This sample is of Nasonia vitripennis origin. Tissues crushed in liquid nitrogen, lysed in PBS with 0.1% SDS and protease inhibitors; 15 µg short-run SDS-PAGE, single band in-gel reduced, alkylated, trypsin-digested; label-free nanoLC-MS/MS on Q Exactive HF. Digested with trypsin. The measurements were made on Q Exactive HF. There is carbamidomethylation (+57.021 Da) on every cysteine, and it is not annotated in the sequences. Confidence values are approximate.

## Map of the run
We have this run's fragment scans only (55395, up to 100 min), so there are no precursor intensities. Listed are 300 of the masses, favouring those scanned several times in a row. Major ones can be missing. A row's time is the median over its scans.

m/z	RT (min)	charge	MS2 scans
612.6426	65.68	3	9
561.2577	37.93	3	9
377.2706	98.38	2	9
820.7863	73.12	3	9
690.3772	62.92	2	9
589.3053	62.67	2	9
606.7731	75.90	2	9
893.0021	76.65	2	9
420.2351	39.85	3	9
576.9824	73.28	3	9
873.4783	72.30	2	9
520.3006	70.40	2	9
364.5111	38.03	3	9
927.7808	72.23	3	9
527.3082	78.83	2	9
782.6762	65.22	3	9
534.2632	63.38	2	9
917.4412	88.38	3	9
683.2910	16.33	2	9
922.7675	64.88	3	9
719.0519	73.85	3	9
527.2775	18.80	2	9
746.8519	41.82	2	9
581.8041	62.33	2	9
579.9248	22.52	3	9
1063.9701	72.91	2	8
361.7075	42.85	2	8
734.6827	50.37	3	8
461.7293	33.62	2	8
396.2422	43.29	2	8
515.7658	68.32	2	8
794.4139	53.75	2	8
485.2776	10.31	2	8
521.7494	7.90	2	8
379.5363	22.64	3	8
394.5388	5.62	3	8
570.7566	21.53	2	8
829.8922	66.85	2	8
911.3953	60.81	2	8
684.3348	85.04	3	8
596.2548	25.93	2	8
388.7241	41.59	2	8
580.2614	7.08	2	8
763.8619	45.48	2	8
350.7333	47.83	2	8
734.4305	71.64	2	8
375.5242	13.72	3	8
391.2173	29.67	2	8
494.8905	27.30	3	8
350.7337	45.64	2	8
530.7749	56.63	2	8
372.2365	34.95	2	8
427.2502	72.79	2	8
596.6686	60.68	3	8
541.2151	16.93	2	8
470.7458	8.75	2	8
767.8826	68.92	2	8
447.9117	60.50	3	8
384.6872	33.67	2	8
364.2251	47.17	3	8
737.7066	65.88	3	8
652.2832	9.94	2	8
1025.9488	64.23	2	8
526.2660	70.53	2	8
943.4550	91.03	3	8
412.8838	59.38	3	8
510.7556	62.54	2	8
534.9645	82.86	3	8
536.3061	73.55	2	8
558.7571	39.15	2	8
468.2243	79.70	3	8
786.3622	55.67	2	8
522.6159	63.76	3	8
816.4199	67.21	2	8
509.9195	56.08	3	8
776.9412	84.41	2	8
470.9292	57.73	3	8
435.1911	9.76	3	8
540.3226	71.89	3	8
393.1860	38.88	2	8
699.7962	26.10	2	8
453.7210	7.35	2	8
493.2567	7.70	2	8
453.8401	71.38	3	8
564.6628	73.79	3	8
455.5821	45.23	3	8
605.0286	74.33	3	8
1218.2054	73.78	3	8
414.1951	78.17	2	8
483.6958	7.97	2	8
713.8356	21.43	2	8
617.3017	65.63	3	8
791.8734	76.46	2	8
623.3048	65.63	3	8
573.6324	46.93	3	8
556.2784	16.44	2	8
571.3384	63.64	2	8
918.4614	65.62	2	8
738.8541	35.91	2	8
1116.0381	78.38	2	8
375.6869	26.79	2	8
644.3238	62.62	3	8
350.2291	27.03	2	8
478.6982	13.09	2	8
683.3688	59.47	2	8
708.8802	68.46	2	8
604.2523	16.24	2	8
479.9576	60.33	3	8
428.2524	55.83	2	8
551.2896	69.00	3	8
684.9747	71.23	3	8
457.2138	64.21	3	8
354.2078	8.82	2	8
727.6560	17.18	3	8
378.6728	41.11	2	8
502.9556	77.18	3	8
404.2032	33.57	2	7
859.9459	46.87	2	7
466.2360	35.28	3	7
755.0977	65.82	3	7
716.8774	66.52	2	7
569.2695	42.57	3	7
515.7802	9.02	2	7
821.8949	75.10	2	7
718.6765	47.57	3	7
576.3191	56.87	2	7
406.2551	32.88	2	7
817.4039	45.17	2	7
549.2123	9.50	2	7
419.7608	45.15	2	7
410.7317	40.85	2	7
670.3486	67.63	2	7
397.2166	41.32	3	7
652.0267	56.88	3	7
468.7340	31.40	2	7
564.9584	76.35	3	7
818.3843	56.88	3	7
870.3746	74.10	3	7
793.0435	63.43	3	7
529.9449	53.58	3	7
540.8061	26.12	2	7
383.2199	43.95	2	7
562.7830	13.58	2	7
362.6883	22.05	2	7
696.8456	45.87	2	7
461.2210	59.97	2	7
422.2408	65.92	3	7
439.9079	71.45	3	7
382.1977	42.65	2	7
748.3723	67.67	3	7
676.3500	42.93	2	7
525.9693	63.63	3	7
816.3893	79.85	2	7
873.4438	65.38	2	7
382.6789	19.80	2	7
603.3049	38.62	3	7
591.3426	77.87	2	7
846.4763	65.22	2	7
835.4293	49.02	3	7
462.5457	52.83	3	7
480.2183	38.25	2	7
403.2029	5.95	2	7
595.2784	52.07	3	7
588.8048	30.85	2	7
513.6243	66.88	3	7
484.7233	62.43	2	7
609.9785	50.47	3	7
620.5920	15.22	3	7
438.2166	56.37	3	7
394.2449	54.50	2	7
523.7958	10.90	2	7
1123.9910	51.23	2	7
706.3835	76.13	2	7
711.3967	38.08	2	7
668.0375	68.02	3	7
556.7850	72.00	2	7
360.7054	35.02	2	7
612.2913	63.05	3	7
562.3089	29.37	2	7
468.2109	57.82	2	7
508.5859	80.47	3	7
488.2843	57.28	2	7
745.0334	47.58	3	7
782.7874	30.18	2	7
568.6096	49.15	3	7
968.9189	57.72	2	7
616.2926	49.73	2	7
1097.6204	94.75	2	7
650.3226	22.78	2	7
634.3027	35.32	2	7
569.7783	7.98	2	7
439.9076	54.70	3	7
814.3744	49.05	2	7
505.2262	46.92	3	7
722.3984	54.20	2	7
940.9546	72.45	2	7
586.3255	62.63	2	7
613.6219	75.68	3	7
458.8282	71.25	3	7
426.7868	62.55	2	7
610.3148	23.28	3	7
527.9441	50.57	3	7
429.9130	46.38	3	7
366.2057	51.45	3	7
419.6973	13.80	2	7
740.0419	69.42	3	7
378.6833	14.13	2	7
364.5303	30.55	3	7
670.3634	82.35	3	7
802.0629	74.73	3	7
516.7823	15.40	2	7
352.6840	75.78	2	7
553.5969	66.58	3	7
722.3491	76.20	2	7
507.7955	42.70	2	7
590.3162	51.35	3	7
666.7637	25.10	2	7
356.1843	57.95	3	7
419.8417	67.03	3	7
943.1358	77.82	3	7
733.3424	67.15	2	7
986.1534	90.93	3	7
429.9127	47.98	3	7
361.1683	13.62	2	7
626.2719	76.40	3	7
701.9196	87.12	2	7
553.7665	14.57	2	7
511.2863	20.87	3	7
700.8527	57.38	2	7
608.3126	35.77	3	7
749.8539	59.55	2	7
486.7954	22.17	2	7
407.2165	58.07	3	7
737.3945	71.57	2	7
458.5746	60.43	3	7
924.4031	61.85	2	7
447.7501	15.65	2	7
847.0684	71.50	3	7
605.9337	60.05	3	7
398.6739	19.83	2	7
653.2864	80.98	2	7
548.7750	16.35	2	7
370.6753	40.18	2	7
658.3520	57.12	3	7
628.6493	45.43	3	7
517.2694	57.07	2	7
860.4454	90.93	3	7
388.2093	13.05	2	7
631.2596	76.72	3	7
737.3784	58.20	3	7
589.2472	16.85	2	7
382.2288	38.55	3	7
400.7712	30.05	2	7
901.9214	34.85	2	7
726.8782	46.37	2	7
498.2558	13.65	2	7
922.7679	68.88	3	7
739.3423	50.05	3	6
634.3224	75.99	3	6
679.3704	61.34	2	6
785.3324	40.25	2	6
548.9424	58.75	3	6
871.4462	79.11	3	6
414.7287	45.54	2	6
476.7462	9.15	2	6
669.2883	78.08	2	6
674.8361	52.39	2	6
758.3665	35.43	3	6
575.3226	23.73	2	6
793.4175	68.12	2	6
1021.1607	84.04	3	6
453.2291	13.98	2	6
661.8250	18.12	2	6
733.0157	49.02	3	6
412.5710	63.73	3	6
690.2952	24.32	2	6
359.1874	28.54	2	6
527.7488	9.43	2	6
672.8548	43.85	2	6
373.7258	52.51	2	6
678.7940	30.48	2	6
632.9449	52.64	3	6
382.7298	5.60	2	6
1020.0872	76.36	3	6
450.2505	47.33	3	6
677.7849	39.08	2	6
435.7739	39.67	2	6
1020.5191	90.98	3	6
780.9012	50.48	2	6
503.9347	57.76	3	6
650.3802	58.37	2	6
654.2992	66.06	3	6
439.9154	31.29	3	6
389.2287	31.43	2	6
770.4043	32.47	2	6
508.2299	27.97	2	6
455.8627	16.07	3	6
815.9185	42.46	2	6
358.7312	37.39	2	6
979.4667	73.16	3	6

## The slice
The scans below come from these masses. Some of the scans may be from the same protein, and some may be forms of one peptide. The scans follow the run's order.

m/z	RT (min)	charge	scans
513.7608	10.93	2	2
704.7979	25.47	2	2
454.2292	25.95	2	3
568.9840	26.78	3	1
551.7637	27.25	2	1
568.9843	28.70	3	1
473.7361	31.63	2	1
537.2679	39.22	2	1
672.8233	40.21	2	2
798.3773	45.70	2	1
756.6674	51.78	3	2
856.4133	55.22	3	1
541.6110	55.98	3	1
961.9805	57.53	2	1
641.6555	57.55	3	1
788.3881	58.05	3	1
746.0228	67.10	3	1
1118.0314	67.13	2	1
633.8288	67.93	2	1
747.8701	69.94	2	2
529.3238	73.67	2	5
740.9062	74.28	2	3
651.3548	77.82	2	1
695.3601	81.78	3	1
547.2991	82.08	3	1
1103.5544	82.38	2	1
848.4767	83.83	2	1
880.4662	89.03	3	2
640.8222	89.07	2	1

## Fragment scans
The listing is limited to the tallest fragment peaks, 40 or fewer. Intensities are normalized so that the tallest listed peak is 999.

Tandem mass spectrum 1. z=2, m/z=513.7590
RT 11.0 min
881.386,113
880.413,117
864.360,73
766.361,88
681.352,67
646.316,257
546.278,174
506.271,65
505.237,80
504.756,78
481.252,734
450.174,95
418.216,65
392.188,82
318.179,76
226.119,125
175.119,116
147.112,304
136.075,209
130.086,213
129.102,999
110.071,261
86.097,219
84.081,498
Top candidate: RFNQYGNK
P(correct): 99%
Protein: Pseudouridylate synthase 7 homolog (A0A7M7G4L4)
Identified fragments: y(1) +K = 147.112, y(3) +GN = 318.179, b(3) +RFN = 418.216, b(4) +Q = 546.278, b(6) +YG = 766.361, b(7) +N = 880.413, y(1)-H2O = 129.102, y(1)-NH3 = 130.086, precursor-H2O²⁺ = 504.756, precursor-NH3²⁺ = 505.237, imm(K-NH3) = 84.081, imm(Y) = 136.075

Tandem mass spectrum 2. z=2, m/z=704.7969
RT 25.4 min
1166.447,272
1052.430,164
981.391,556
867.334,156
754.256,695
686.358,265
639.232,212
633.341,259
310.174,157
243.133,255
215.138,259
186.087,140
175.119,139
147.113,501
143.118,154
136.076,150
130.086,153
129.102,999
Top candidate: LENANLDCCSGR
P(correct): 90%
Protein: Cilia- and flagella-associated protein 61 N-terminal domain-containing protein (A0A7M7H5N0)
Identified fragments: y(1) +R = 175.119, y(5) = 639.232, y(6) +D = 754.256, y(7) +L = 867.334, y(8) +N = 981.391, y(9) +A = 1052.430, y(10) +N = 1166.447, b(2) +LE = 243.133, a(2) = 215.138, int(NA) = 186.087

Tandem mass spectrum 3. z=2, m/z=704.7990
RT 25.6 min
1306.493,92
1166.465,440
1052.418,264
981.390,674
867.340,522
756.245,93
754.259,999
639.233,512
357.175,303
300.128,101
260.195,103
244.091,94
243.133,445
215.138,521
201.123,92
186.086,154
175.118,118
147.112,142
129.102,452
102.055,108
Same precursor as scan 2 and at about the same time. Shared peaks include that scan's b(2), y(1), y(5), y(6), y(7), y(8), y(9) and y(10).
Top candidate: LENANLDCCSGR
P(correct): 99%
Protein: Cilia- and flagella-associated protein 61 N-terminal domain-containing protein (A0A7M7H5N0)
Identified fragments: y(1) +R = 175.118, y(5) = 639.233, y(6) +D = 754.259, y(7) +L = 867.340, y(8) +N = 981.390, y(9) +A = 1052.418, y(10) +N = 1166.465, b(2) +LE = 243.133, b(3) +N = 357.175, a(2) = 215.138, int(NA) = 186.086, int(EN) = 244.091, int(NAN) = 300.128, imm(E) = 102.055

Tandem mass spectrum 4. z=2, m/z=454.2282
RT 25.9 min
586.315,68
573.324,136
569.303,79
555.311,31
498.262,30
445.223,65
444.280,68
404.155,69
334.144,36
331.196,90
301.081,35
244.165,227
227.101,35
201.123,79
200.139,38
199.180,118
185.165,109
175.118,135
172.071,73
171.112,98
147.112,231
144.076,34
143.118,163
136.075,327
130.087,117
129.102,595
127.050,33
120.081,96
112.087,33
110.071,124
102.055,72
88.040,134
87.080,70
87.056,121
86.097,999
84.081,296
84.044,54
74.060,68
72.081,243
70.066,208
Top candidate: NGYELSPK
P(correct): 99%
Protein: Proteasome subunit beta (100116234, A0A7M7GBC3)
Identified fragments: y(1) +K = 147.112, y(2) +P = 244.165, y(3) +S = 331.196, y(4) +L = 444.280, y(5) +E = 573.324, b(2) +NG = 172.071, y(1)-H2O = 129.102, y(1)-NH3 = 130.087, y(5)-H2O = 555.311, a(1) = 87.056, a(2) = 144.076, precursor-H2O²⁺ = 445.223, int(LS) = 201.123, imm(P) = 70.066, imm(E-H2O) = 84.044, imm(K-NH3) = 84.081, imm(L/I) = 86.097, imm(E) = 102.055, imm(Y) = 136.075

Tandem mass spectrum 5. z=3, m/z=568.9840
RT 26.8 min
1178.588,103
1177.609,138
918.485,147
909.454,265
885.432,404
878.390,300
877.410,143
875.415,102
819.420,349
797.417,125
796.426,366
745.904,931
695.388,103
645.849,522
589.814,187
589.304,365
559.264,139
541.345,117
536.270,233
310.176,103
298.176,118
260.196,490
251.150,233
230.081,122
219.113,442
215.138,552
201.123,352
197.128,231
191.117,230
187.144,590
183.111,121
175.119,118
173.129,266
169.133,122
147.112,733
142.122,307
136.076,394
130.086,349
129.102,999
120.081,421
Top candidate: LTTVISETKDVENKK
P(correct): 90%
Protein: Pseudouridylate synthase 7 homolog (A0A7M7G4L4)
Identified fragments: y(1) +K = 147.112, y(10) = 1177.609, y(10)²⁺ = 589.304, y(11)²⁺ +I = 645.849, y(12)²⁺ +V = 695.388, y(13)²⁺ +T = 745.904, y(14)²⁺ +T = 796.426, b(2) +LT = 215.138, y(1)-H2O = 129.102, y(1)-NH3 = 130.086, b(2)-H2O = 197.128, b(3)-H2O = 298.176, a(2) = 187.144, int(TV-CO) = 173.129, int(TV-H2O) = 183.111, int(TV) = 201.123

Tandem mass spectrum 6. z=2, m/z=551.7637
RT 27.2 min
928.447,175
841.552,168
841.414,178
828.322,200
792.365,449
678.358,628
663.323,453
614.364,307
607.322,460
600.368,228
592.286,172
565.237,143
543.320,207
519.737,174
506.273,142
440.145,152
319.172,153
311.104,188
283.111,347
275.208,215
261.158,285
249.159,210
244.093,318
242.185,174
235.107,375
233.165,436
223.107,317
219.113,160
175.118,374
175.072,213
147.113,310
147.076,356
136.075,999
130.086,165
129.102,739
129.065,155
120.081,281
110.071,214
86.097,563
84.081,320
Top candidate: SSSYATM(+15.99)ALR
P(correct): 99%
Protein: Pseudouridylate synthase 7 homolog (A0A7M7G4L4)
Identified fragments: y(1) +R = 175.118, y(4) +M(+15.99)AL = 506.273, y(5) +T = 607.322, y(6) +A = 678.358, y(7) +Y = 841.414, y(8) +S = 928.447, b(2) +SS = 175.072, y(5)-CH4SO = 543.320, b(3)-H2O = 244.093, a(2) = 147.076, imm(L/I) = 86.097, imm(Y) = 136.075
Probable co-eluting peptide: M(+15.99)YEACLSGR (2+), giving b(2) = 311.104, y(3) = 319.172, b(3) = 440.145, y(5) = 592.286, y(6) = 663.323, y(7) = 792.365

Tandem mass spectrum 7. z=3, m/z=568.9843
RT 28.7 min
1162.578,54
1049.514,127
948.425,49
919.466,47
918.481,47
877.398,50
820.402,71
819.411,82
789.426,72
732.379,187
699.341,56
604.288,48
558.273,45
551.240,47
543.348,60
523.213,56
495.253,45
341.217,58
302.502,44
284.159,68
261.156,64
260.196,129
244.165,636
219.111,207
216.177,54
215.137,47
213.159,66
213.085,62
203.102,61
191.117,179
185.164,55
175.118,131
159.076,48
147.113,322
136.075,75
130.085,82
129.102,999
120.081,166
Top candidate: KLTTVISETKDVENK
P(correct): 90%
Protein: Pseudouridylate synthase 7 homolog (A0A7M7G4L4)
Identified fragments: y(1) +K = 147.113, y(2) +N = 261.156, y(5) +DVE = 604.288, y(6) +K = 732.379, y(9) +SET = 1049.514, y(10) +I = 1162.578, b(5) = 543.348, y(1)-H2O = 129.102, y(1)-NH3 = 130.085

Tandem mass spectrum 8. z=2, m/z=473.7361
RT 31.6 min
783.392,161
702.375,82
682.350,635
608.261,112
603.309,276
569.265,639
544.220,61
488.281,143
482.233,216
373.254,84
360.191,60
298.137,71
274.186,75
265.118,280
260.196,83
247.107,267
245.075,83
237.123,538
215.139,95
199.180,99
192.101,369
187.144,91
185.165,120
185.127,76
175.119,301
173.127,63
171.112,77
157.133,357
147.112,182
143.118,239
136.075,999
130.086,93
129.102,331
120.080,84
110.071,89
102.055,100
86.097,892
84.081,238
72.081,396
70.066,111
Top candidate: YTLSGSYR
P(correct): 99%
Protein: Pseudouridylate synthase 7 homolog (A0A7M7G4L4)
Identified fragments: y(1) +R = 175.119, y(4) +GSY = 482.233, y(5) +S = 569.265, y(6) +L = 682.350, y(7) +T = 783.392, b(2) +YT = 265.118, b(2)-H2O = 247.107, b(3)-H2O = 360.191, a(2) = 237.123, int(TL-CO) = 187.144, int(TL) = 215.139, imm(L/I) = 86.097, imm(Y) = 136.075

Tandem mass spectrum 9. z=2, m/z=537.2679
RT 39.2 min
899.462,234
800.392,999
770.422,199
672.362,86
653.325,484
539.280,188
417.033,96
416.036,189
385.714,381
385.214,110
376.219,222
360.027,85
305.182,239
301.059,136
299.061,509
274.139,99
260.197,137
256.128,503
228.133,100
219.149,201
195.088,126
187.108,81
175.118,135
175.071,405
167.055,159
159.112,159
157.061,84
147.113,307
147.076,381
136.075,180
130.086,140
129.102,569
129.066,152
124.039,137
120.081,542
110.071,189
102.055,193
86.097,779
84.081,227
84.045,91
Top candidate: SSVFNYAGTK
P(correct): 99%
Protein: Pseudouridylate synthase 7 homolog (A0A7M7G4L4)
Identified fragments: y(1) +K = 147.113, y(3) +GT = 305.182, y(4) +A = 376.219, y(5) +Y = 539.280, y(6) +N = 653.325, y(7) +F = 800.392, y(8) +V = 899.462, b(2) +SS = 175.071, b(3) +V = 274.139, y(1)-H2O = 129.102, y(1)-NH3 = 130.086, b(2)-H2O = 157.061, b(3)-H2O = 256.128, a(2) = 147.076, int(AG) = 129.066, int(SV-CO) = 159.112, int(SV) = 187.108, imm(K-NH3) = 84.081, imm(F) = 120.081, imm(Y) = 136.075

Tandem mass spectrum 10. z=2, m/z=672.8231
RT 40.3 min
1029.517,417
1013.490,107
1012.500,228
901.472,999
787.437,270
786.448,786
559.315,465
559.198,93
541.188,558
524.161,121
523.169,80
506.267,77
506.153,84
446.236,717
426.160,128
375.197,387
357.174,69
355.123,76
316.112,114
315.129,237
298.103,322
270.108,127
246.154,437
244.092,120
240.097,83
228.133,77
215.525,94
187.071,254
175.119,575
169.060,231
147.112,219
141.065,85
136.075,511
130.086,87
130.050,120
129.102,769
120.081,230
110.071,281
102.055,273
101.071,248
Top candidate: EGEQDINLAEAR
P(correct): 99%
Protein: Pseudouridylate synthase 7 homolog (A0A7M7G4L4)
Identified fragments: y(1) +R = 175.119, y(2) +A = 246.154, y(3) +E = 375.197, y(4) +A = 446.236, y(5) +L = 559.315, y(7) +IN = 786.448, y(8) +D = 901.472, y(9) +Q = 1029.517, b(2) +EG = 187.071, b(3) +E = 316.112, b(5) +QD = 559.198, y(9)-NH3 = 1012.500, y(9)-H2O²⁺ = 506.267, b(2)-H2O = 169.060, b(3)-H2O = 298.103, b(4)-H2O = 426.160, b(5)-H2O = 541.188, a(1) = 102.055, int(IN) = 228.133, int(QD) = 244.092, int(GEQ) = 315.129, int(QDI) = 357.174, imm(Q) = 101.071

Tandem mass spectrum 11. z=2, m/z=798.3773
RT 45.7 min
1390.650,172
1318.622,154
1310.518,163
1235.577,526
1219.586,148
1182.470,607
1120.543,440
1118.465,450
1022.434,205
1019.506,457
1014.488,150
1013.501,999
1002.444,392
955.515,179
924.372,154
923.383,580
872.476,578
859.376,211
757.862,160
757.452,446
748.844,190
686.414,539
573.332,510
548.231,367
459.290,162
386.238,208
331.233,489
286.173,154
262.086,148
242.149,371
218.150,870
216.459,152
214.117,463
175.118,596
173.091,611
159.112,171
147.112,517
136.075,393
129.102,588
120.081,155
Top candidate: VNM(+15.99)DTM(+15.99)DALNQIAK
P(correct): 99%
Protein: Pseudouridylate synthase 7 homolog (A0A7M7G4L4)
Identified fragments: y(1) +K = 147.112, y(2) +A = 218.150, y(3) +I = 331.233, y(4) +Q = 459.290, y(5) +N = 573.332, y(6) +L = 686.414, y(7) +A = 757.452, y(8) +D = 872.476, y(9) +M(+15.99) = 1019.506, y(11) +DT = 1235.577, y(13)²⁺ +NM(+15.99) = 748.844, b(2) +VN = 214.117, y(1)-H2O = 129.102, y(9)-CH4SO = 955.515, y(12)-CH4SO = 1318.622

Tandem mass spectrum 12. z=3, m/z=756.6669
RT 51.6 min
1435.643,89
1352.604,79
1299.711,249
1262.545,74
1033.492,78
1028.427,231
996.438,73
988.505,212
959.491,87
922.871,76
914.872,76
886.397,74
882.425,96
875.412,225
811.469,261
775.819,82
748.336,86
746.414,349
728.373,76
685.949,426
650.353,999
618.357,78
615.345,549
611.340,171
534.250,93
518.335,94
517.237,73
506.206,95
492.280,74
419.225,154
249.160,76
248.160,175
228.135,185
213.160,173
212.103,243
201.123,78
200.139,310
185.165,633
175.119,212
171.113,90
Top candidate: unidentified

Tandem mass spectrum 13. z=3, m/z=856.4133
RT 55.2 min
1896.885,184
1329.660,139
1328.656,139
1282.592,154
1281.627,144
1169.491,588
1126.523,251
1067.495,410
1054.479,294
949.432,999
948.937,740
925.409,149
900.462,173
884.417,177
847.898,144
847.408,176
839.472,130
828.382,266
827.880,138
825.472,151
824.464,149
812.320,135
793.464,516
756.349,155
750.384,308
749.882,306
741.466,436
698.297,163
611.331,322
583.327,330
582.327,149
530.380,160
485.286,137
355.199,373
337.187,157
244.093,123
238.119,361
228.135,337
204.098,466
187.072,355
Top candidate: NETQKHESDVINDSGIEPGTVINA
P(correct): 90%
Protein: Pseudouridylate synthase 7 homolog (A0A7M7G4L4)
Identified fragments: y(2) +NA = 204.098, b(2) +NE = 244.093, b(11) = 1281.627, b(15)²⁺ = 827.880, b(16)²⁺ +I = 884.417, b(17) +E = 1896.885, b(17)²⁺ = 948.937, y(2)-NH3 = 187.072, b(20)-H2O²⁺ = 1067.495, int(PGTV) = 355.199, int(PGTVIN) = 582.327, b(15)²⁺+i = 828.382, b(17)²⁺+i = 949.432

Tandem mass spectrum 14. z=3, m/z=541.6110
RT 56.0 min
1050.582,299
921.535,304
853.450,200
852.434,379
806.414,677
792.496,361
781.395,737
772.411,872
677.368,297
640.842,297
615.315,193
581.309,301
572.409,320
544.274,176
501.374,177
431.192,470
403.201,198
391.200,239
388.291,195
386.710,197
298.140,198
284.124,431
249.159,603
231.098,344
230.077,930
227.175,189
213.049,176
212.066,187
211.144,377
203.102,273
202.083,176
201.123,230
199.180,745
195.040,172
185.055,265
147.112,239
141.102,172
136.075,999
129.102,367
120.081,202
Top candidate: DNLTEEEGYALLKK
P(correct): 90%
Protein: Proteasome subunit beta (100116234, A0A7M7GBC3)
Identified fragments: y(1) +K = 147.112, y(3) +LK = 388.291, y(4) +L = 501.374, y(5) +A = 572.409, y(7) +GY = 792.496, y(8) +E = 921.535, y(9) +E = 1050.582, y(11)²⁺ +TE = 640.842, b(2) +DN = 230.077, y(1)-H2O = 129.102, y(10)-H2O²⁺ = 581.309, b(2)-H2O = 212.066, b(2)-NH3 = 213.049, a(2) = 202.083, imm(Y) = 136.075

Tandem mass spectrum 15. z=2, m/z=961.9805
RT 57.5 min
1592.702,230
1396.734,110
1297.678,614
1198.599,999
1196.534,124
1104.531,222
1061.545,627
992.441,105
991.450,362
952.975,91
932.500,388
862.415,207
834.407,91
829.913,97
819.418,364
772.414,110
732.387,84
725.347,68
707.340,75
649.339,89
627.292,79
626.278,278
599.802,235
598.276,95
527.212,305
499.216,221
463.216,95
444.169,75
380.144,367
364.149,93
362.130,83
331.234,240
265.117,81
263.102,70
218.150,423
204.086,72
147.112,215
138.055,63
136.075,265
Top candidate: YTDFVVHEISTNGEIAK
P(correct): 99%
Protein: Pseudouridylate synthase 7 homolog (A0A7M7G4L4)
Identified fragments: y(1) +K = 147.112, y(2) +A = 218.150, y(3) +I = 331.234, y(7) = 732.387, y(8) +S = 819.418, y(9) +I = 932.500, y(10) +E = 1061.545, y(11) +H = 1198.599, y(11)²⁺ = 599.802, y(12) +V = 1297.678, y(12)²⁺ = 649.339, y(13) +V = 1396.734, y(14)²⁺ +F = 772.414, y(15)²⁺ +D = 829.913, b(2) +YT = 265.117, b(3) +D = 380.144, b(4) +F = 527.212, b(5) +V = 626.278, b(6) +V = 725.347, b(7) +H = 862.415, b(8) +E = 991.450, b(9) +I = 1104.531, b(14) = 1592.702, b(3)-H2O = 362.130, b(6)-H2O = 707.340, a(4) = 499.216, a(7) = 834.407, precursor-H2O²⁺ = 952.975, int(DF) = 263.102, int(TDF) = 364.149, int(TDFV) = 463.216, imm(Y) = 136.075

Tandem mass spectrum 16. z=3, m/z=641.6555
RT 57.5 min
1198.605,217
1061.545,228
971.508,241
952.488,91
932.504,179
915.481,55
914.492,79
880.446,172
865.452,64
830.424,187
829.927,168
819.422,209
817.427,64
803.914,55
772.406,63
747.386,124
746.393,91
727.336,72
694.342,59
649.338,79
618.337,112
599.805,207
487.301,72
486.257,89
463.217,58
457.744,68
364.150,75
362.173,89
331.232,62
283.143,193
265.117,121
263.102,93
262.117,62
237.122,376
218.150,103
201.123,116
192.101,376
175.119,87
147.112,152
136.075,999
The same neutral mass as scan 15, in a different charge state and at about the same time. Shared peaks include scan 15's y(8), y(9), y(10), y(11), y(11)²⁺, y(12)²⁺, y(14)²⁺ and y(15)²⁺.
Top candidate: YTDFVVHEISTNGEIAK
P(correct): 99%
Protein: Pseudouridylate synthase 7 homolog (A0A7M7G4L4)
Identified fragments: y(1) +K = 147.112, y(2) +A = 218.150, y(3) +I = 331.232, y(8) = 819.422, y(9) +I = 932.504, y(10) +E = 1061.545, y(11) +H = 1198.605, y(11)²⁺ = 599.805, y(12)²⁺ +V = 649.338, y(14)²⁺ +FV = 772.406, y(15)²⁺ +D = 829.927, y(16)²⁺ +T = 880.446, b(2) +YT = 265.117, y(2)-NH3 = 201.123, y(9)-H2O = 914.492, y(9)-NH3 = 915.481, y(9)-H2O²⁺ = 457.744, a(2) = 237.122, int(DF) = 263.102, int(DFV) = 362.173, int(TDF) = 364.150, int(TDFV) = 463.217, imm(Y) = 136.075, y(15)²⁺+i = 830.424

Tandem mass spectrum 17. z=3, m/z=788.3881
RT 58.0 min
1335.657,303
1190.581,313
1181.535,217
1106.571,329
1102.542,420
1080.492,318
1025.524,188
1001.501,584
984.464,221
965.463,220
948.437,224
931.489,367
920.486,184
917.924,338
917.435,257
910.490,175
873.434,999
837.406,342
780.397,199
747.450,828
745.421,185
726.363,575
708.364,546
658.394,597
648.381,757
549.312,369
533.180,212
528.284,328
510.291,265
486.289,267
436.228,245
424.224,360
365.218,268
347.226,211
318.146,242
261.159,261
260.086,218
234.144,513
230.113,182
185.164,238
Top candidate: KLVM(+15.99)AVSGESGDATQFSEYISK
P(correct): 99%
Protein: Proteasome subunit beta (100116234, A0A7M7GBC3)
Identified fragments: y(2) +SK = 234.144, y(3) +I = 347.226, y(4) +Y = 510.291, y(6) +SE = 726.363, y(7) +F = 873.434, y(8) +Q = 1001.501, y(9) +T = 1102.542, b(6) = 658.394, b(7) +S = 745.421, b(9) +GE = 931.489, b(12) +SGD = 1190.581, y(6)-H2O = 708.364, y(8)-NH3 = 984.464, int(TQ) = 230.113, int(SGD) = 260.086, int(VM(+15.99)A) = 318.146
Probable co-eluting peptide: GAHGIIVVYDCTDQESFNNVK (3+), giving b(5) = 436.228, b(6) = 549.312, b(7) = 648.381, b(8) = 747.450, y(7) = 837.406, y(8) = 965.463, y(9) = 1080.492, y(10) = 1181.535

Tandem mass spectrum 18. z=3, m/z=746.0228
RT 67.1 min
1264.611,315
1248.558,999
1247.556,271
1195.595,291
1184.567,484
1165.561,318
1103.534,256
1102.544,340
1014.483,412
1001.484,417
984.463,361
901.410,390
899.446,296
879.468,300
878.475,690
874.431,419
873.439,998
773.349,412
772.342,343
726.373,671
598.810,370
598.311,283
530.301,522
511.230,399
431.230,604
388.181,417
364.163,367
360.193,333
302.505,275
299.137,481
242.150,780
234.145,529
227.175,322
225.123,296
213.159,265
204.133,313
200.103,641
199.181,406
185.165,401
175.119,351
Top candidate: LVM(+15.99)AVSGESGDATQFSEYISK as its M+1 isotope
P(correct): 90%
Protein: Proteasome subunit beta (100116234, A0A7M7GBC3)
Identified fragments: y(2) +SK = 234.145, y(6) = 726.373, y(7) +F = 873.439, y(8) +Q = 1001.484, y(9) +T = 1102.544, b(2) +LV = 213.159, b(3) +M(+15.99) = 360.193, b(4) +A = 431.230, b(5) +V = 530.301, y(8)-NH3 = 984.463, y(14)-H2O²⁺ = 772.342, a(2) = 185.165

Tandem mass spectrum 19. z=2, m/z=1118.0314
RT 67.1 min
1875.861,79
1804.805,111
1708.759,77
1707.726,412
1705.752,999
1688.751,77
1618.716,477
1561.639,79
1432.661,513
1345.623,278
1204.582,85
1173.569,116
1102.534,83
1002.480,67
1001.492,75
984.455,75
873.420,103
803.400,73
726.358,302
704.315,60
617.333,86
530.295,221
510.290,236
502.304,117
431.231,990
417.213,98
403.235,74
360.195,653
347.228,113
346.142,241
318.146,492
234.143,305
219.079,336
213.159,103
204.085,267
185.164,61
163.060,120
Compared with scan 17, the neutral mass is about 128.09 Da lighter. Recurring here: that scan's y(2), y(3), y(4), y(6), y(7), y(8) and y(9). Moved by the same mass: that scan's b(6) to 530.295 (b(5) here), b(7) to 617.333 (b(6) here), b(9) to 803.400 (b(8) here).
Top candidate: LVM(+15.99)AVSGESGDATQFSEYISK
P(correct): 99%
Protein: Proteasome subunit beta (100116234, A0A7M7GBC3)
Identified fragments: y(2) +SK = 234.143, y(3) +I = 347.228, y(4) +Y = 510.290, y(6) +SE = 726.358, y(7) +F = 873.420, y(8) +Q = 1001.492, y(9) +T = 1102.534, y(10) +A = 1173.569, y(12) +GD = 1345.623, y(13) +S = 1432.661, y(15) +GE = 1618.716, y(16) +S = 1705.752, y(17) +V = 1804.805, y(18) +A = 1875.861, b(2) +LV = 213.159, b(3) +M(+15.99) = 360.195, b(4) +A = 431.231, b(5) +V = 530.295, b(6) +S = 617.333, b(8) +GE = 803.400, y(8)-NH3 = 984.455, y(16)-NH3 = 1688.751, b(17)-H2O = 1707.726, b(17)-NH3 = 1708.759, a(2) = 185.164, a(4) = 403.235, a(5) = 502.304, int(M(+15.99)A) = 219.079, int(VM(+15.99)A) = 318.146, int(VM(+15.99)AV) = 417.213

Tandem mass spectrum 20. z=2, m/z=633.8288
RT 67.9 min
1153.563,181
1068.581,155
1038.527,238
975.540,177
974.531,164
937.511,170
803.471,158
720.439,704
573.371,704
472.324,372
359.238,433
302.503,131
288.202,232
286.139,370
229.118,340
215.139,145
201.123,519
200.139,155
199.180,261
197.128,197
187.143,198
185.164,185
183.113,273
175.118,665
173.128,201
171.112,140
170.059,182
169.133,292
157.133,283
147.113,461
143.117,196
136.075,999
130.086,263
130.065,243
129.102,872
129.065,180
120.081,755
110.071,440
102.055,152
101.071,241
Top candidate: LDGNM(+15.99)FTIALR
P(correct): 99%
Protein: Pseudouridylate synthase 7 homolog (A0A7M7G4L4)
Identified fragments: y(1) +R = 175.118, y(2) +L = 288.202, y(3) +A = 359.238, y(4) +I = 472.324, y(5) +T = 573.371, y(6) +F = 720.439, y(9) +GNM(+15.99) = 1038.527, y(10) +D = 1153.563, b(2) +LD = 229.118, b(3) +G = 286.139, y(7)-CH4SO = 803.471, a(2) = 201.123, int(TI-CO) = 187.143, int(TI-H2O) = 197.128, int(TI) = 215.139, imm(F) = 120.081

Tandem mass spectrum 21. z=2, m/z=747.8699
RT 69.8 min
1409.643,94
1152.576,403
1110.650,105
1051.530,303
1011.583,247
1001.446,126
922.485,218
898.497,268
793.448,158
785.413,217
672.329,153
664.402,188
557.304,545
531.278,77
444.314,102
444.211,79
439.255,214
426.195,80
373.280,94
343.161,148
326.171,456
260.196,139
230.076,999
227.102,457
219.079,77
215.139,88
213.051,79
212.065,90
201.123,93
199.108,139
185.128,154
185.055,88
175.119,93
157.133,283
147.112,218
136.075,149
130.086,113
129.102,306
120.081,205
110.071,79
Relative to scan 14, this peptide measures about 128.09 Da lighter. The peaks in common include that scan's b(2) and y(1). Moved by the same mass: that scan's y(4) to 373.280 (y(3) here), y(5) to 444.314 (y(4) here), y(7) to 664.402 (y(6) here), y(8) to 793.448 (y(7) here), y(9) to 922.485 (y(8) here).
Top candidate: DNLTEEEGYALLK
P(correct): 99%
Protein: Proteasome subunit beta (100116234, A0A7M7GBC3)
Identified fragments: y(1) +K = 147.112, y(2) +L = 260.196, y(3) +L = 373.280, y(4) +A = 444.314, y(6) +GY = 664.402, y(7) +E = 793.448, y(8) +E = 922.485, y(9) +E = 1051.530, y(10) +T = 1152.576, b(2) +DN = 230.076, b(3) +L = 343.161, b(4) +T = 444.211, y(1)-H2O = 129.102, y(1)-NH3 = 130.086, b(2)-H2O = 212.065, b(2)-NH3 = 213.051, b(4)-H2O = 426.195, int(AL-CO) = 157.133, int(AL) = 185.128, int(LT) = 215.139, imm(Y) = 136.075

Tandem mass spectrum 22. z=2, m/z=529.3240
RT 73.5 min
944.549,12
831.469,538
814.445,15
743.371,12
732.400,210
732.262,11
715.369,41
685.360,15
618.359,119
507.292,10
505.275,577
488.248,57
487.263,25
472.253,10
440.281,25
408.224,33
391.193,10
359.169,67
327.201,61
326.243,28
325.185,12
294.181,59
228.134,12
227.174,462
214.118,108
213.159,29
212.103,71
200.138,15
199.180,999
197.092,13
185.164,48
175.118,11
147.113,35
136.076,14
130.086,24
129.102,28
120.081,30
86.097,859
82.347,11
Top candidate: LIVNLPNFK
P(correct): 99%
Protein: Proteasome subunit beta (100116234, A0A7M7GBC3)
Identified fragments: y(1) +K = 147.113, y(2) +F = 294.181, y(3) +N = 408.224, y(4) +P = 505.275, y(5) +L = 618.359, y(6) +N = 732.400, y(7) +V = 831.469, y(8) +I = 944.549, b(2) +LI = 227.174, b(3) +V = 326.243, b(4) +N = 440.281, y(1)-H2O = 129.102, y(1)-NH3 = 130.086, y(3)-NH3 = 391.193, y(4)-H2O = 487.263, y(4)-NH3 = 488.248, y(6)-NH3 = 715.369, y(7)-NH3 = 814.445, a(2) = 199.180, int(IV-CO) = 185.164, int(NL-CO) = 200.138, int(PN) = 212.103, int(IV) = 213.159, int(VN) = 214.118, int(NL) = 228.134, int(NLP) = 325.185, int(IVN) = 327.201, int(PNF) = 359.169, int(LPNF) = 472.253, imm(L/I) = 86.097, imm(F) = 120.081

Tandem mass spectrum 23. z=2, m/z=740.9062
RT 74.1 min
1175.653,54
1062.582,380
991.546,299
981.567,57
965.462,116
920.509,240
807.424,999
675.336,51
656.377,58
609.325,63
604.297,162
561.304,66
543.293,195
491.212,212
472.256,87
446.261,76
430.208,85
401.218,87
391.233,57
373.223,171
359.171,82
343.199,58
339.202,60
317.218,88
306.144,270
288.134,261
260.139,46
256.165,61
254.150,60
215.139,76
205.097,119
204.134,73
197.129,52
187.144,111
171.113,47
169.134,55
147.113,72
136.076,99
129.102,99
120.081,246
Top candidate: FGTIAAIPTYEIGK
P(correct): 99%
Protein: Pseudouridylate synthase 7 homolog (A0A7M7G4L4)
Identified fragments: y(1) +K = 147.113, y(2) +G = 204.134, y(3) +I = 317.218, y(4) +E = 446.261, y(5) +Y = 609.325, y(7) +PT = 807.424, y(8) +I = 920.509, y(9) +A = 991.546, y(10) +A = 1062.582, b(2) +FG = 205.097, b(3) +T = 306.144, b(6) +IAA = 561.304, y(1)-H2O = 129.102, b(3)-H2O = 288.134, b(4)-H2O = 401.218, b(5)-H2O = 472.256, b(6)-H2O = 543.293, b(7)-H2O = 656.377, int(IG) = 171.113, int(TI-CO) = 187.144, int(TI-H2O) = 197.129, int(TI) = 215.139, int(IAA) = 256.165, int(GTIA) = 343.199, int(PTYE) = 491.212, int(PTYEI) = 604.297, imm(F) = 120.081, imm(Y) = 136.076

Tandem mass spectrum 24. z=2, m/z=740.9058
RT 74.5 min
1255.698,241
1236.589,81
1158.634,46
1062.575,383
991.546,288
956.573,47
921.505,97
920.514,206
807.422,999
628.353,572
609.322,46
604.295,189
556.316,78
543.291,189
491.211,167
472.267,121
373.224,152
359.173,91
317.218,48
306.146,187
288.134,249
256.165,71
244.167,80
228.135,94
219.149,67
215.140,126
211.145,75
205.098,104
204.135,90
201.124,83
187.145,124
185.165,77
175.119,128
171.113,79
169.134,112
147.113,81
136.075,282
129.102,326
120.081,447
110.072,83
The same precursor as scan 23 and at about the same time. Shared peaks include scan 23's y(1), y(2), y(3), y(5), y(7), y(8), y(9) and y(10).
Top candidate: FGTIAAIPTYEIGK
P(correct): 99%
Protein: Pseudouridylate synthase 7 homolog (A0A7M7G4L4)
Identified fragments: y(1) +K = 147.113, y(2) +G = 204.135, y(3) +I = 317.218, y(5) +YE = 609.322, y(7) +PT = 807.422, y(8) +I = 920.514, y(9) +A = 991.546, y(10) +A = 1062.575, b(2) +FG = 205.098, b(3) +T = 306.146, y(1)-H2O = 129.102, y(11)-NH3 = 1158.634, b(3)-H2O = 288.134, b(6)-H2O = 543.291, int(IG) = 171.113, int(TI-CO) = 187.145, int(IP) = 211.145, int(TI) = 215.140, int(IAA) = 256.165, int(PTYE) = 491.211, int(PTYEI) = 604.295, imm(F) = 120.081, imm(Y) = 136.075

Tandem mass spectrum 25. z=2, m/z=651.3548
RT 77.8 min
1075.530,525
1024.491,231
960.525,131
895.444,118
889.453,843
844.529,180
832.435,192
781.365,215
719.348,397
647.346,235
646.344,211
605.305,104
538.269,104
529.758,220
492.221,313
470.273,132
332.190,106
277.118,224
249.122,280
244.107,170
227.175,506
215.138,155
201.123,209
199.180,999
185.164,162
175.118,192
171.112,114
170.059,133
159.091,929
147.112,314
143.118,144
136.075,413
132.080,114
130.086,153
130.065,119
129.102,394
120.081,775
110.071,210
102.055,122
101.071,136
Top candidate: LLWGINICGQK
P(correct): 99%
Protein: Pseudouridylate synthase 7 homolog (A0A7M7G4L4)
Identified fragments: y(1) +K = 147.112, y(3) +GQ = 332.190, y(4) +C = 492.221, y(5) +I = 605.305, y(6) +N = 719.348, y(7) +I = 832.435, y(8) +G = 889.453, y(9) +W = 1075.530, y(9)²⁺ = 538.269, b(2) +LL = 227.175, b(4) +WG = 470.273, y(1)-H2O = 129.102, y(1)-NH3 = 130.086, y(9)-NH3²⁺ = 529.758, a(2) = 199.180, int(GI-CO) = 143.118, int(GI) = 171.112, int(WG) = 244.107, imm(Q) = 101.071, imm(W) = 159.091

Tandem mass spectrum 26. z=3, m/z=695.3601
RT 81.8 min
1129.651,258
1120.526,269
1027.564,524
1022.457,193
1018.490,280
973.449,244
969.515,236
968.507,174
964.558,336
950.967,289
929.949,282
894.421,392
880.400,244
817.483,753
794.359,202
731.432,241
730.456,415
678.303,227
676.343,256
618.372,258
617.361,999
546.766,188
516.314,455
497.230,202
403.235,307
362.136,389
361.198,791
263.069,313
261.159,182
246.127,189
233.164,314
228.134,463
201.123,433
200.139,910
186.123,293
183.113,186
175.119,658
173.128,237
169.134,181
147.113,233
Top candidate: VPYAAHGYGGFFSLTILDR
P(correct): 90%
Protein: Proteasome subunit beta (100116234, A0A7M7GBC3)
Identified fragments: y(1) +R = 175.119, y(3) +LD = 403.235, y(4) +I = 516.314, y(5) +T = 617.361, y(6) +L = 730.456, y(7) +S = 817.483, y(8) +F = 964.558, b(10) = 973.449, b(11) +F = 1120.526, a(2) = 169.134

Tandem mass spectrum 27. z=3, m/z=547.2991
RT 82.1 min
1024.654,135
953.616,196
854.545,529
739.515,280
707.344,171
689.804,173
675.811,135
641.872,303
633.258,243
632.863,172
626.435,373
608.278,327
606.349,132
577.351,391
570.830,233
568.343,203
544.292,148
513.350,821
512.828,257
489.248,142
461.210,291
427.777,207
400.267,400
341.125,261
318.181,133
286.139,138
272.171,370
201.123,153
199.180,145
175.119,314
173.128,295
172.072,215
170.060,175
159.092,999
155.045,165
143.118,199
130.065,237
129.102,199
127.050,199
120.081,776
Top candidate: GNWEEAVDLILKPR
P(correct): 99%
Protein: Pseudouridylate synthase 7 homolog (A0A7M7G4L4)
Identified fragments: y(1) +R = 175.119, y(2) +P = 272.171, y(3) +K = 400.267, y(4) +L = 513.350, y(5) +I = 626.435, y(6) +L = 739.515, y(7) +D = 854.545, y(7)²⁺ = 427.777, y(8) +V = 953.616, y(9) +A = 1024.654, y(9)²⁺ = 512.828, y(10)²⁺ +E = 577.351, y(11)²⁺ +E = 641.872, b(2) +GN = 172.072, y(10)-H2O²⁺ = 568.343, y(11)-H2O²⁺ = 632.863, b(2)-NH3 = 155.045, b(3)-NH3 = 341.125, int(AVD) = 286.139, imm(W) = 159.092

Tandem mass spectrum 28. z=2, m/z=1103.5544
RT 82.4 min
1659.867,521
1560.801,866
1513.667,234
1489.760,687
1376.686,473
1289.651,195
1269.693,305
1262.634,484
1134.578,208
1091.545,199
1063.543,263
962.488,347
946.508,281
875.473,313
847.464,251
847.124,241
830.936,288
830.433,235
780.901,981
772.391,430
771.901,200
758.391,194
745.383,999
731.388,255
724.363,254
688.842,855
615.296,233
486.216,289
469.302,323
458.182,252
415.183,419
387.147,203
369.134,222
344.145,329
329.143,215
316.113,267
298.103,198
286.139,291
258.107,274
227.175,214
Top candidate: DGITDLPHITAQNLAVEDAAAA
P(correct): 90%
Protein: Proteasome subunit beta (100116234, A0A7M7GBC3)
Identified fragments: b(3) +DGI = 286.139, b(6) +TDL = 615.296, b(9) +PHI = 962.488, b(10) +T = 1063.543, b(11) +A = 1134.578, b(12) +Q = 1262.634, b(13) +N = 1376.686, b(13)²⁺ = 688.842, b(14) +L = 1489.760, b(14)²⁺ = 745.383, b(15) +A = 1560.801, b(15)²⁺ = 780.901, b(16) +V = 1659.867, b(15)-H2O²⁺ = 771.901, b(15)-NH3²⁺ = 772.391, int(DAA) = 258.107, int(EDA-H2O) = 298.103, int(EDA) = 316.113, int(DAAA) = 329.143, int(VED) = 344.145, int(EDAA) = 387.147, int(AVED) = 415.183

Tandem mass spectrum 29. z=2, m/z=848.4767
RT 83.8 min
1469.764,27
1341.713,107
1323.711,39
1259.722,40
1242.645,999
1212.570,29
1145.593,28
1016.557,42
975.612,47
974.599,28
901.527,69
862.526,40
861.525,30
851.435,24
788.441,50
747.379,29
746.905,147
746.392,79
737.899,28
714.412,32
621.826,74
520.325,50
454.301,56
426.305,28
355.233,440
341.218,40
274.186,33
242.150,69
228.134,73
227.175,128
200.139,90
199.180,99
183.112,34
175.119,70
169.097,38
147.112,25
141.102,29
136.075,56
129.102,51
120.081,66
Top candidate: ILQVPEDLSWNIIR
P(correct): 99%
Protein: Pseudouridylate synthase 7 homolog (A0A7M7G4L4)
Identified fragments: y(1) +R = 175.119, y(6) = 788.441, y(7) +L = 901.527, y(8) +D = 1016.557, y(9) +E = 1145.593, y(10) +P = 1242.645, y(10)²⁺ = 621.826, y(11) +V = 1341.713, y(12) +Q = 1469.764, b(2) +IL = 227.175, b(3) +Q = 355.233, b(4) +V = 454.301, y(11)-H2O = 1323.711, a(2) = 199.180, a(4) = 426.305, int(QV-CO) = 200.139, int(QV) = 228.134, int(LQ) = 242.150, int(LQV) = 341.218

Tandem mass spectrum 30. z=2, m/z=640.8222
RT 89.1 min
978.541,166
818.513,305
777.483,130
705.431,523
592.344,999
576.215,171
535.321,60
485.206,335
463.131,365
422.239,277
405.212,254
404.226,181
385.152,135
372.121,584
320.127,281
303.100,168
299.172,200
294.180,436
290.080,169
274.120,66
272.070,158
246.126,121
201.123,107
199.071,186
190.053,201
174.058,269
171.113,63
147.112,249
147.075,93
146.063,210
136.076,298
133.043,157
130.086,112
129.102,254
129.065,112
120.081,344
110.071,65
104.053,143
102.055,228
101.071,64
Top candidate: (+42.01)-MECLIGIQFK
P(correct): 99%
Protein: Proteasome subunit beta (100116234, A0A7M7GBC3)
Identified fragments: y(1) +K = 147.112, y(2) +F = 294.180, y(3) +Q = 422.239, y(4) +I = 535.321, y(5) +G = 592.344, y(6) +I = 705.431, y(7) +L = 818.513, y(8) +C = 978.541, b(1) +(+42.01)-M = 174.058, b(2) +E = 303.100, b(3) +C = 463.131, b(4) +L = 576.215, y(1)-H2O = 129.102, y(1)-NH3 = 130.086, y(3)-H2O = 404.226, y(3)-NH3 = 405.212, a(1) = 146.063, int(IG) = 171.113, int(CL-CO) = 246.126, int(EC-H2O) = 272.070, int(CL) = 274.120, int(EC) = 290.080, int(GIQ) = 299.172, imm(Q) = 101.071, imm(E) = 102.055, imm(M) = 104.053, imm(F) = 120.081, imm(C(cam)) = 133.043

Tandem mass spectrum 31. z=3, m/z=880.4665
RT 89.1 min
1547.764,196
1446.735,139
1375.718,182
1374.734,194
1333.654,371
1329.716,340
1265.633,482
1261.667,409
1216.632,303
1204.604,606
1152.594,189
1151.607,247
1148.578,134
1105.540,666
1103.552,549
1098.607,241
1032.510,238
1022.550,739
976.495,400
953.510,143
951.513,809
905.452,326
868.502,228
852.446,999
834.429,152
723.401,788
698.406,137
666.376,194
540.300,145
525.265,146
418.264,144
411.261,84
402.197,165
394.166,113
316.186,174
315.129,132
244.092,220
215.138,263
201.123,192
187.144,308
Top candidate: LKEVDLGITEYINEAVEGFTGTIK
P(correct): 99%
Protein: Pseudouridylate synthase 7 homolog (A0A7M7G4L4)
Identified fragments: y(4) = 418.264, y(6) +FT = 666.376, y(7) +G = 723.401, y(8) +E = 852.446, y(9) +V = 951.513, y(10) +A = 1022.550, y(11) +E = 1151.607, y(12) +N = 1265.633, b(6) = 698.406, b(8) +GI = 868.502, b(10) +TE = 1098.607, b(11) +Y = 1261.667, b(12) +I = 1374.734, y(4)-NH3²⁺ = 201.123, y(8)-H2O = 834.429, int(NE) = 244.092, int(NEA) = 315.129
Probable co-eluting peptide: TITLEVEASDTIENVK (2+), giving b(2) = 215.138, b(3) = 316.186, y(8) = 905.452, y(9) = 976.495, y(10) = 1105.540, y(11) = 1204.604, y(13) = 1446.735

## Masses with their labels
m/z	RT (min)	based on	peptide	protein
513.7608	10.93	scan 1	RFNQYGNK	Pseudouridylate synthase 7 homolog (A0A7M7G4L4)
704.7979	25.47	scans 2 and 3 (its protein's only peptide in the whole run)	LENANLDCCSGR	Cilia- and flagella-associated protein 61 N-terminal domain-containing protein (A0A7M7H5N0) (rests on one peptide)
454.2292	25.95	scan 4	NGYELSPK	Proteasome subunit beta (A0A7M7GBC3)
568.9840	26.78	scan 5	LTTVISETKDVENKK	Pseudouridylate synthase 7 homolog (A0A7M7G4L4)
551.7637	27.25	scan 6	SSSYATM(+15.99)ALR	Pseudouridylate synthase 7 homolog (A0A7M7G4L4)
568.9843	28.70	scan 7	KLTTVISETKDVENK	Pseudouridylate synthase 7 homolog (A0A7M7G4L4)
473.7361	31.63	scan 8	YTLSGSYR	Pseudouridylate synthase 7 homolog (A0A7M7G4L4)
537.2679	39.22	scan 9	SSVFNYAGTK	Pseudouridylate synthase 7 homolog (A0A7M7G4L4)
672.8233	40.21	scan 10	EGEQDINLAEAR	Pseudouridylate synthase 7 homolog (A0A7M7G4L4)
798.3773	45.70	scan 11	VNM(+15.99)DTM(+15.99)DALNQIAK	Pseudouridylate synthase 7 homolog (A0A7M7G4L4)
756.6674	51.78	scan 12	not assigned	-
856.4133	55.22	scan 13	NETQKHESDVINDSGIEPGTVINA	Pseudouridylate synthase 7 homolog (A0A7M7G4L4)
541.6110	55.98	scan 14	DNLTEEEGYALLKK	Proteasome subunit beta (A0A7M7GBC3)
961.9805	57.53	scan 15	YTDFVVHEISTNGEIAK	Pseudouridylate synthase 7 homolog (A0A7M7G4L4)
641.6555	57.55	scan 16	YTDFVVHEISTNGEIAK	Pseudouridylate synthase 7 homolog (A0A7M7G4L4)
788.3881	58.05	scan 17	KLVM(+15.99)AVSGESGDATQFSEYISK	Proteasome subunit beta (A0A7M7GBC3)
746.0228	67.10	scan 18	LVM(+15.99)AVSGESGDATQFSEYISK as its M+1 isotope	Proteasome subunit beta (A0A7M7GBC3)
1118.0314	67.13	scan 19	LVM(+15.99)AVSGESGDATQFSEYISK	Proteasome subunit beta (A0A7M7GBC3)
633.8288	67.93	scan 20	LDGNM(+15.99)FTIALR	Pseudouridylate synthase 7 homolog (A0A7M7G4L4)
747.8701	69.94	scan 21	DNLTEEEGYALLK	Proteasome subunit beta (A0A7M7GBC3)
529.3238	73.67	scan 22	LIVNLPNFK	Proteasome subunit beta (A0A7M7GBC3)
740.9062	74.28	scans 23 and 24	FGTIAAIPTYEIGK	Pseudouridylate synthase 7 homolog (A0A7M7G4L4)
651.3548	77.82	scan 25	LLWGINICGQK	Pseudouridylate synthase 7 homolog (A0A7M7G4L4)
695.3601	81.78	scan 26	VPYAAHGYGGFFSLTILDR	Proteasome subunit beta (A0A7M7GBC3)
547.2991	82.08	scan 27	GNWEEAVDLILKPR	Pseudouridylate synthase 7 homolog (A0A7M7G4L4)
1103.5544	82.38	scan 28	DGITDLPHITAQNLAVEDAAAA	Proteasome subunit beta (A0A7M7GBC3)
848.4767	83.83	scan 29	ILQVPEDLSWNIIR	Pseudouridylate synthase 7 homolog (A0A7M7G4L4)
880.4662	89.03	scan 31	LKEVDLGITEYINEAVEGFTGTIK	Pseudouridylate synthase 7 homolog (A0A7M7G4L4)
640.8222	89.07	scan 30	(+42.01)-MECLIGIQFK	Proteasome subunit beta (A0A7M7GBC3)

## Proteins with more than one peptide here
- Scans 1, 5, 6, 7, 8, 9, 10, 11, 13, 15, 16, 20, 23, 24, 25, 27, 29 and 31: 16 peptides of Pseudouridylate synthase 7 homolog (A0A7M7G4L4). These scans cover residues 38-45, 78-101, 104-120, 181-196, 233-246, 252-261, 308-318, 348-361, 366-391, 417-427, 615-622, 624-637, 678-687 and 810-833 of its 833 residues.
- Scans 4, 14, 17, 18, 19, 21, 22, 26, 28 and 30: 9 peptides of Proteasome subunit beta (100116234, A0A7M7GBC3). These scans cover residues 1-10, 41-62, 71-78, 127-145, 149-162, 171-179 and 186-207 of its 207 residues.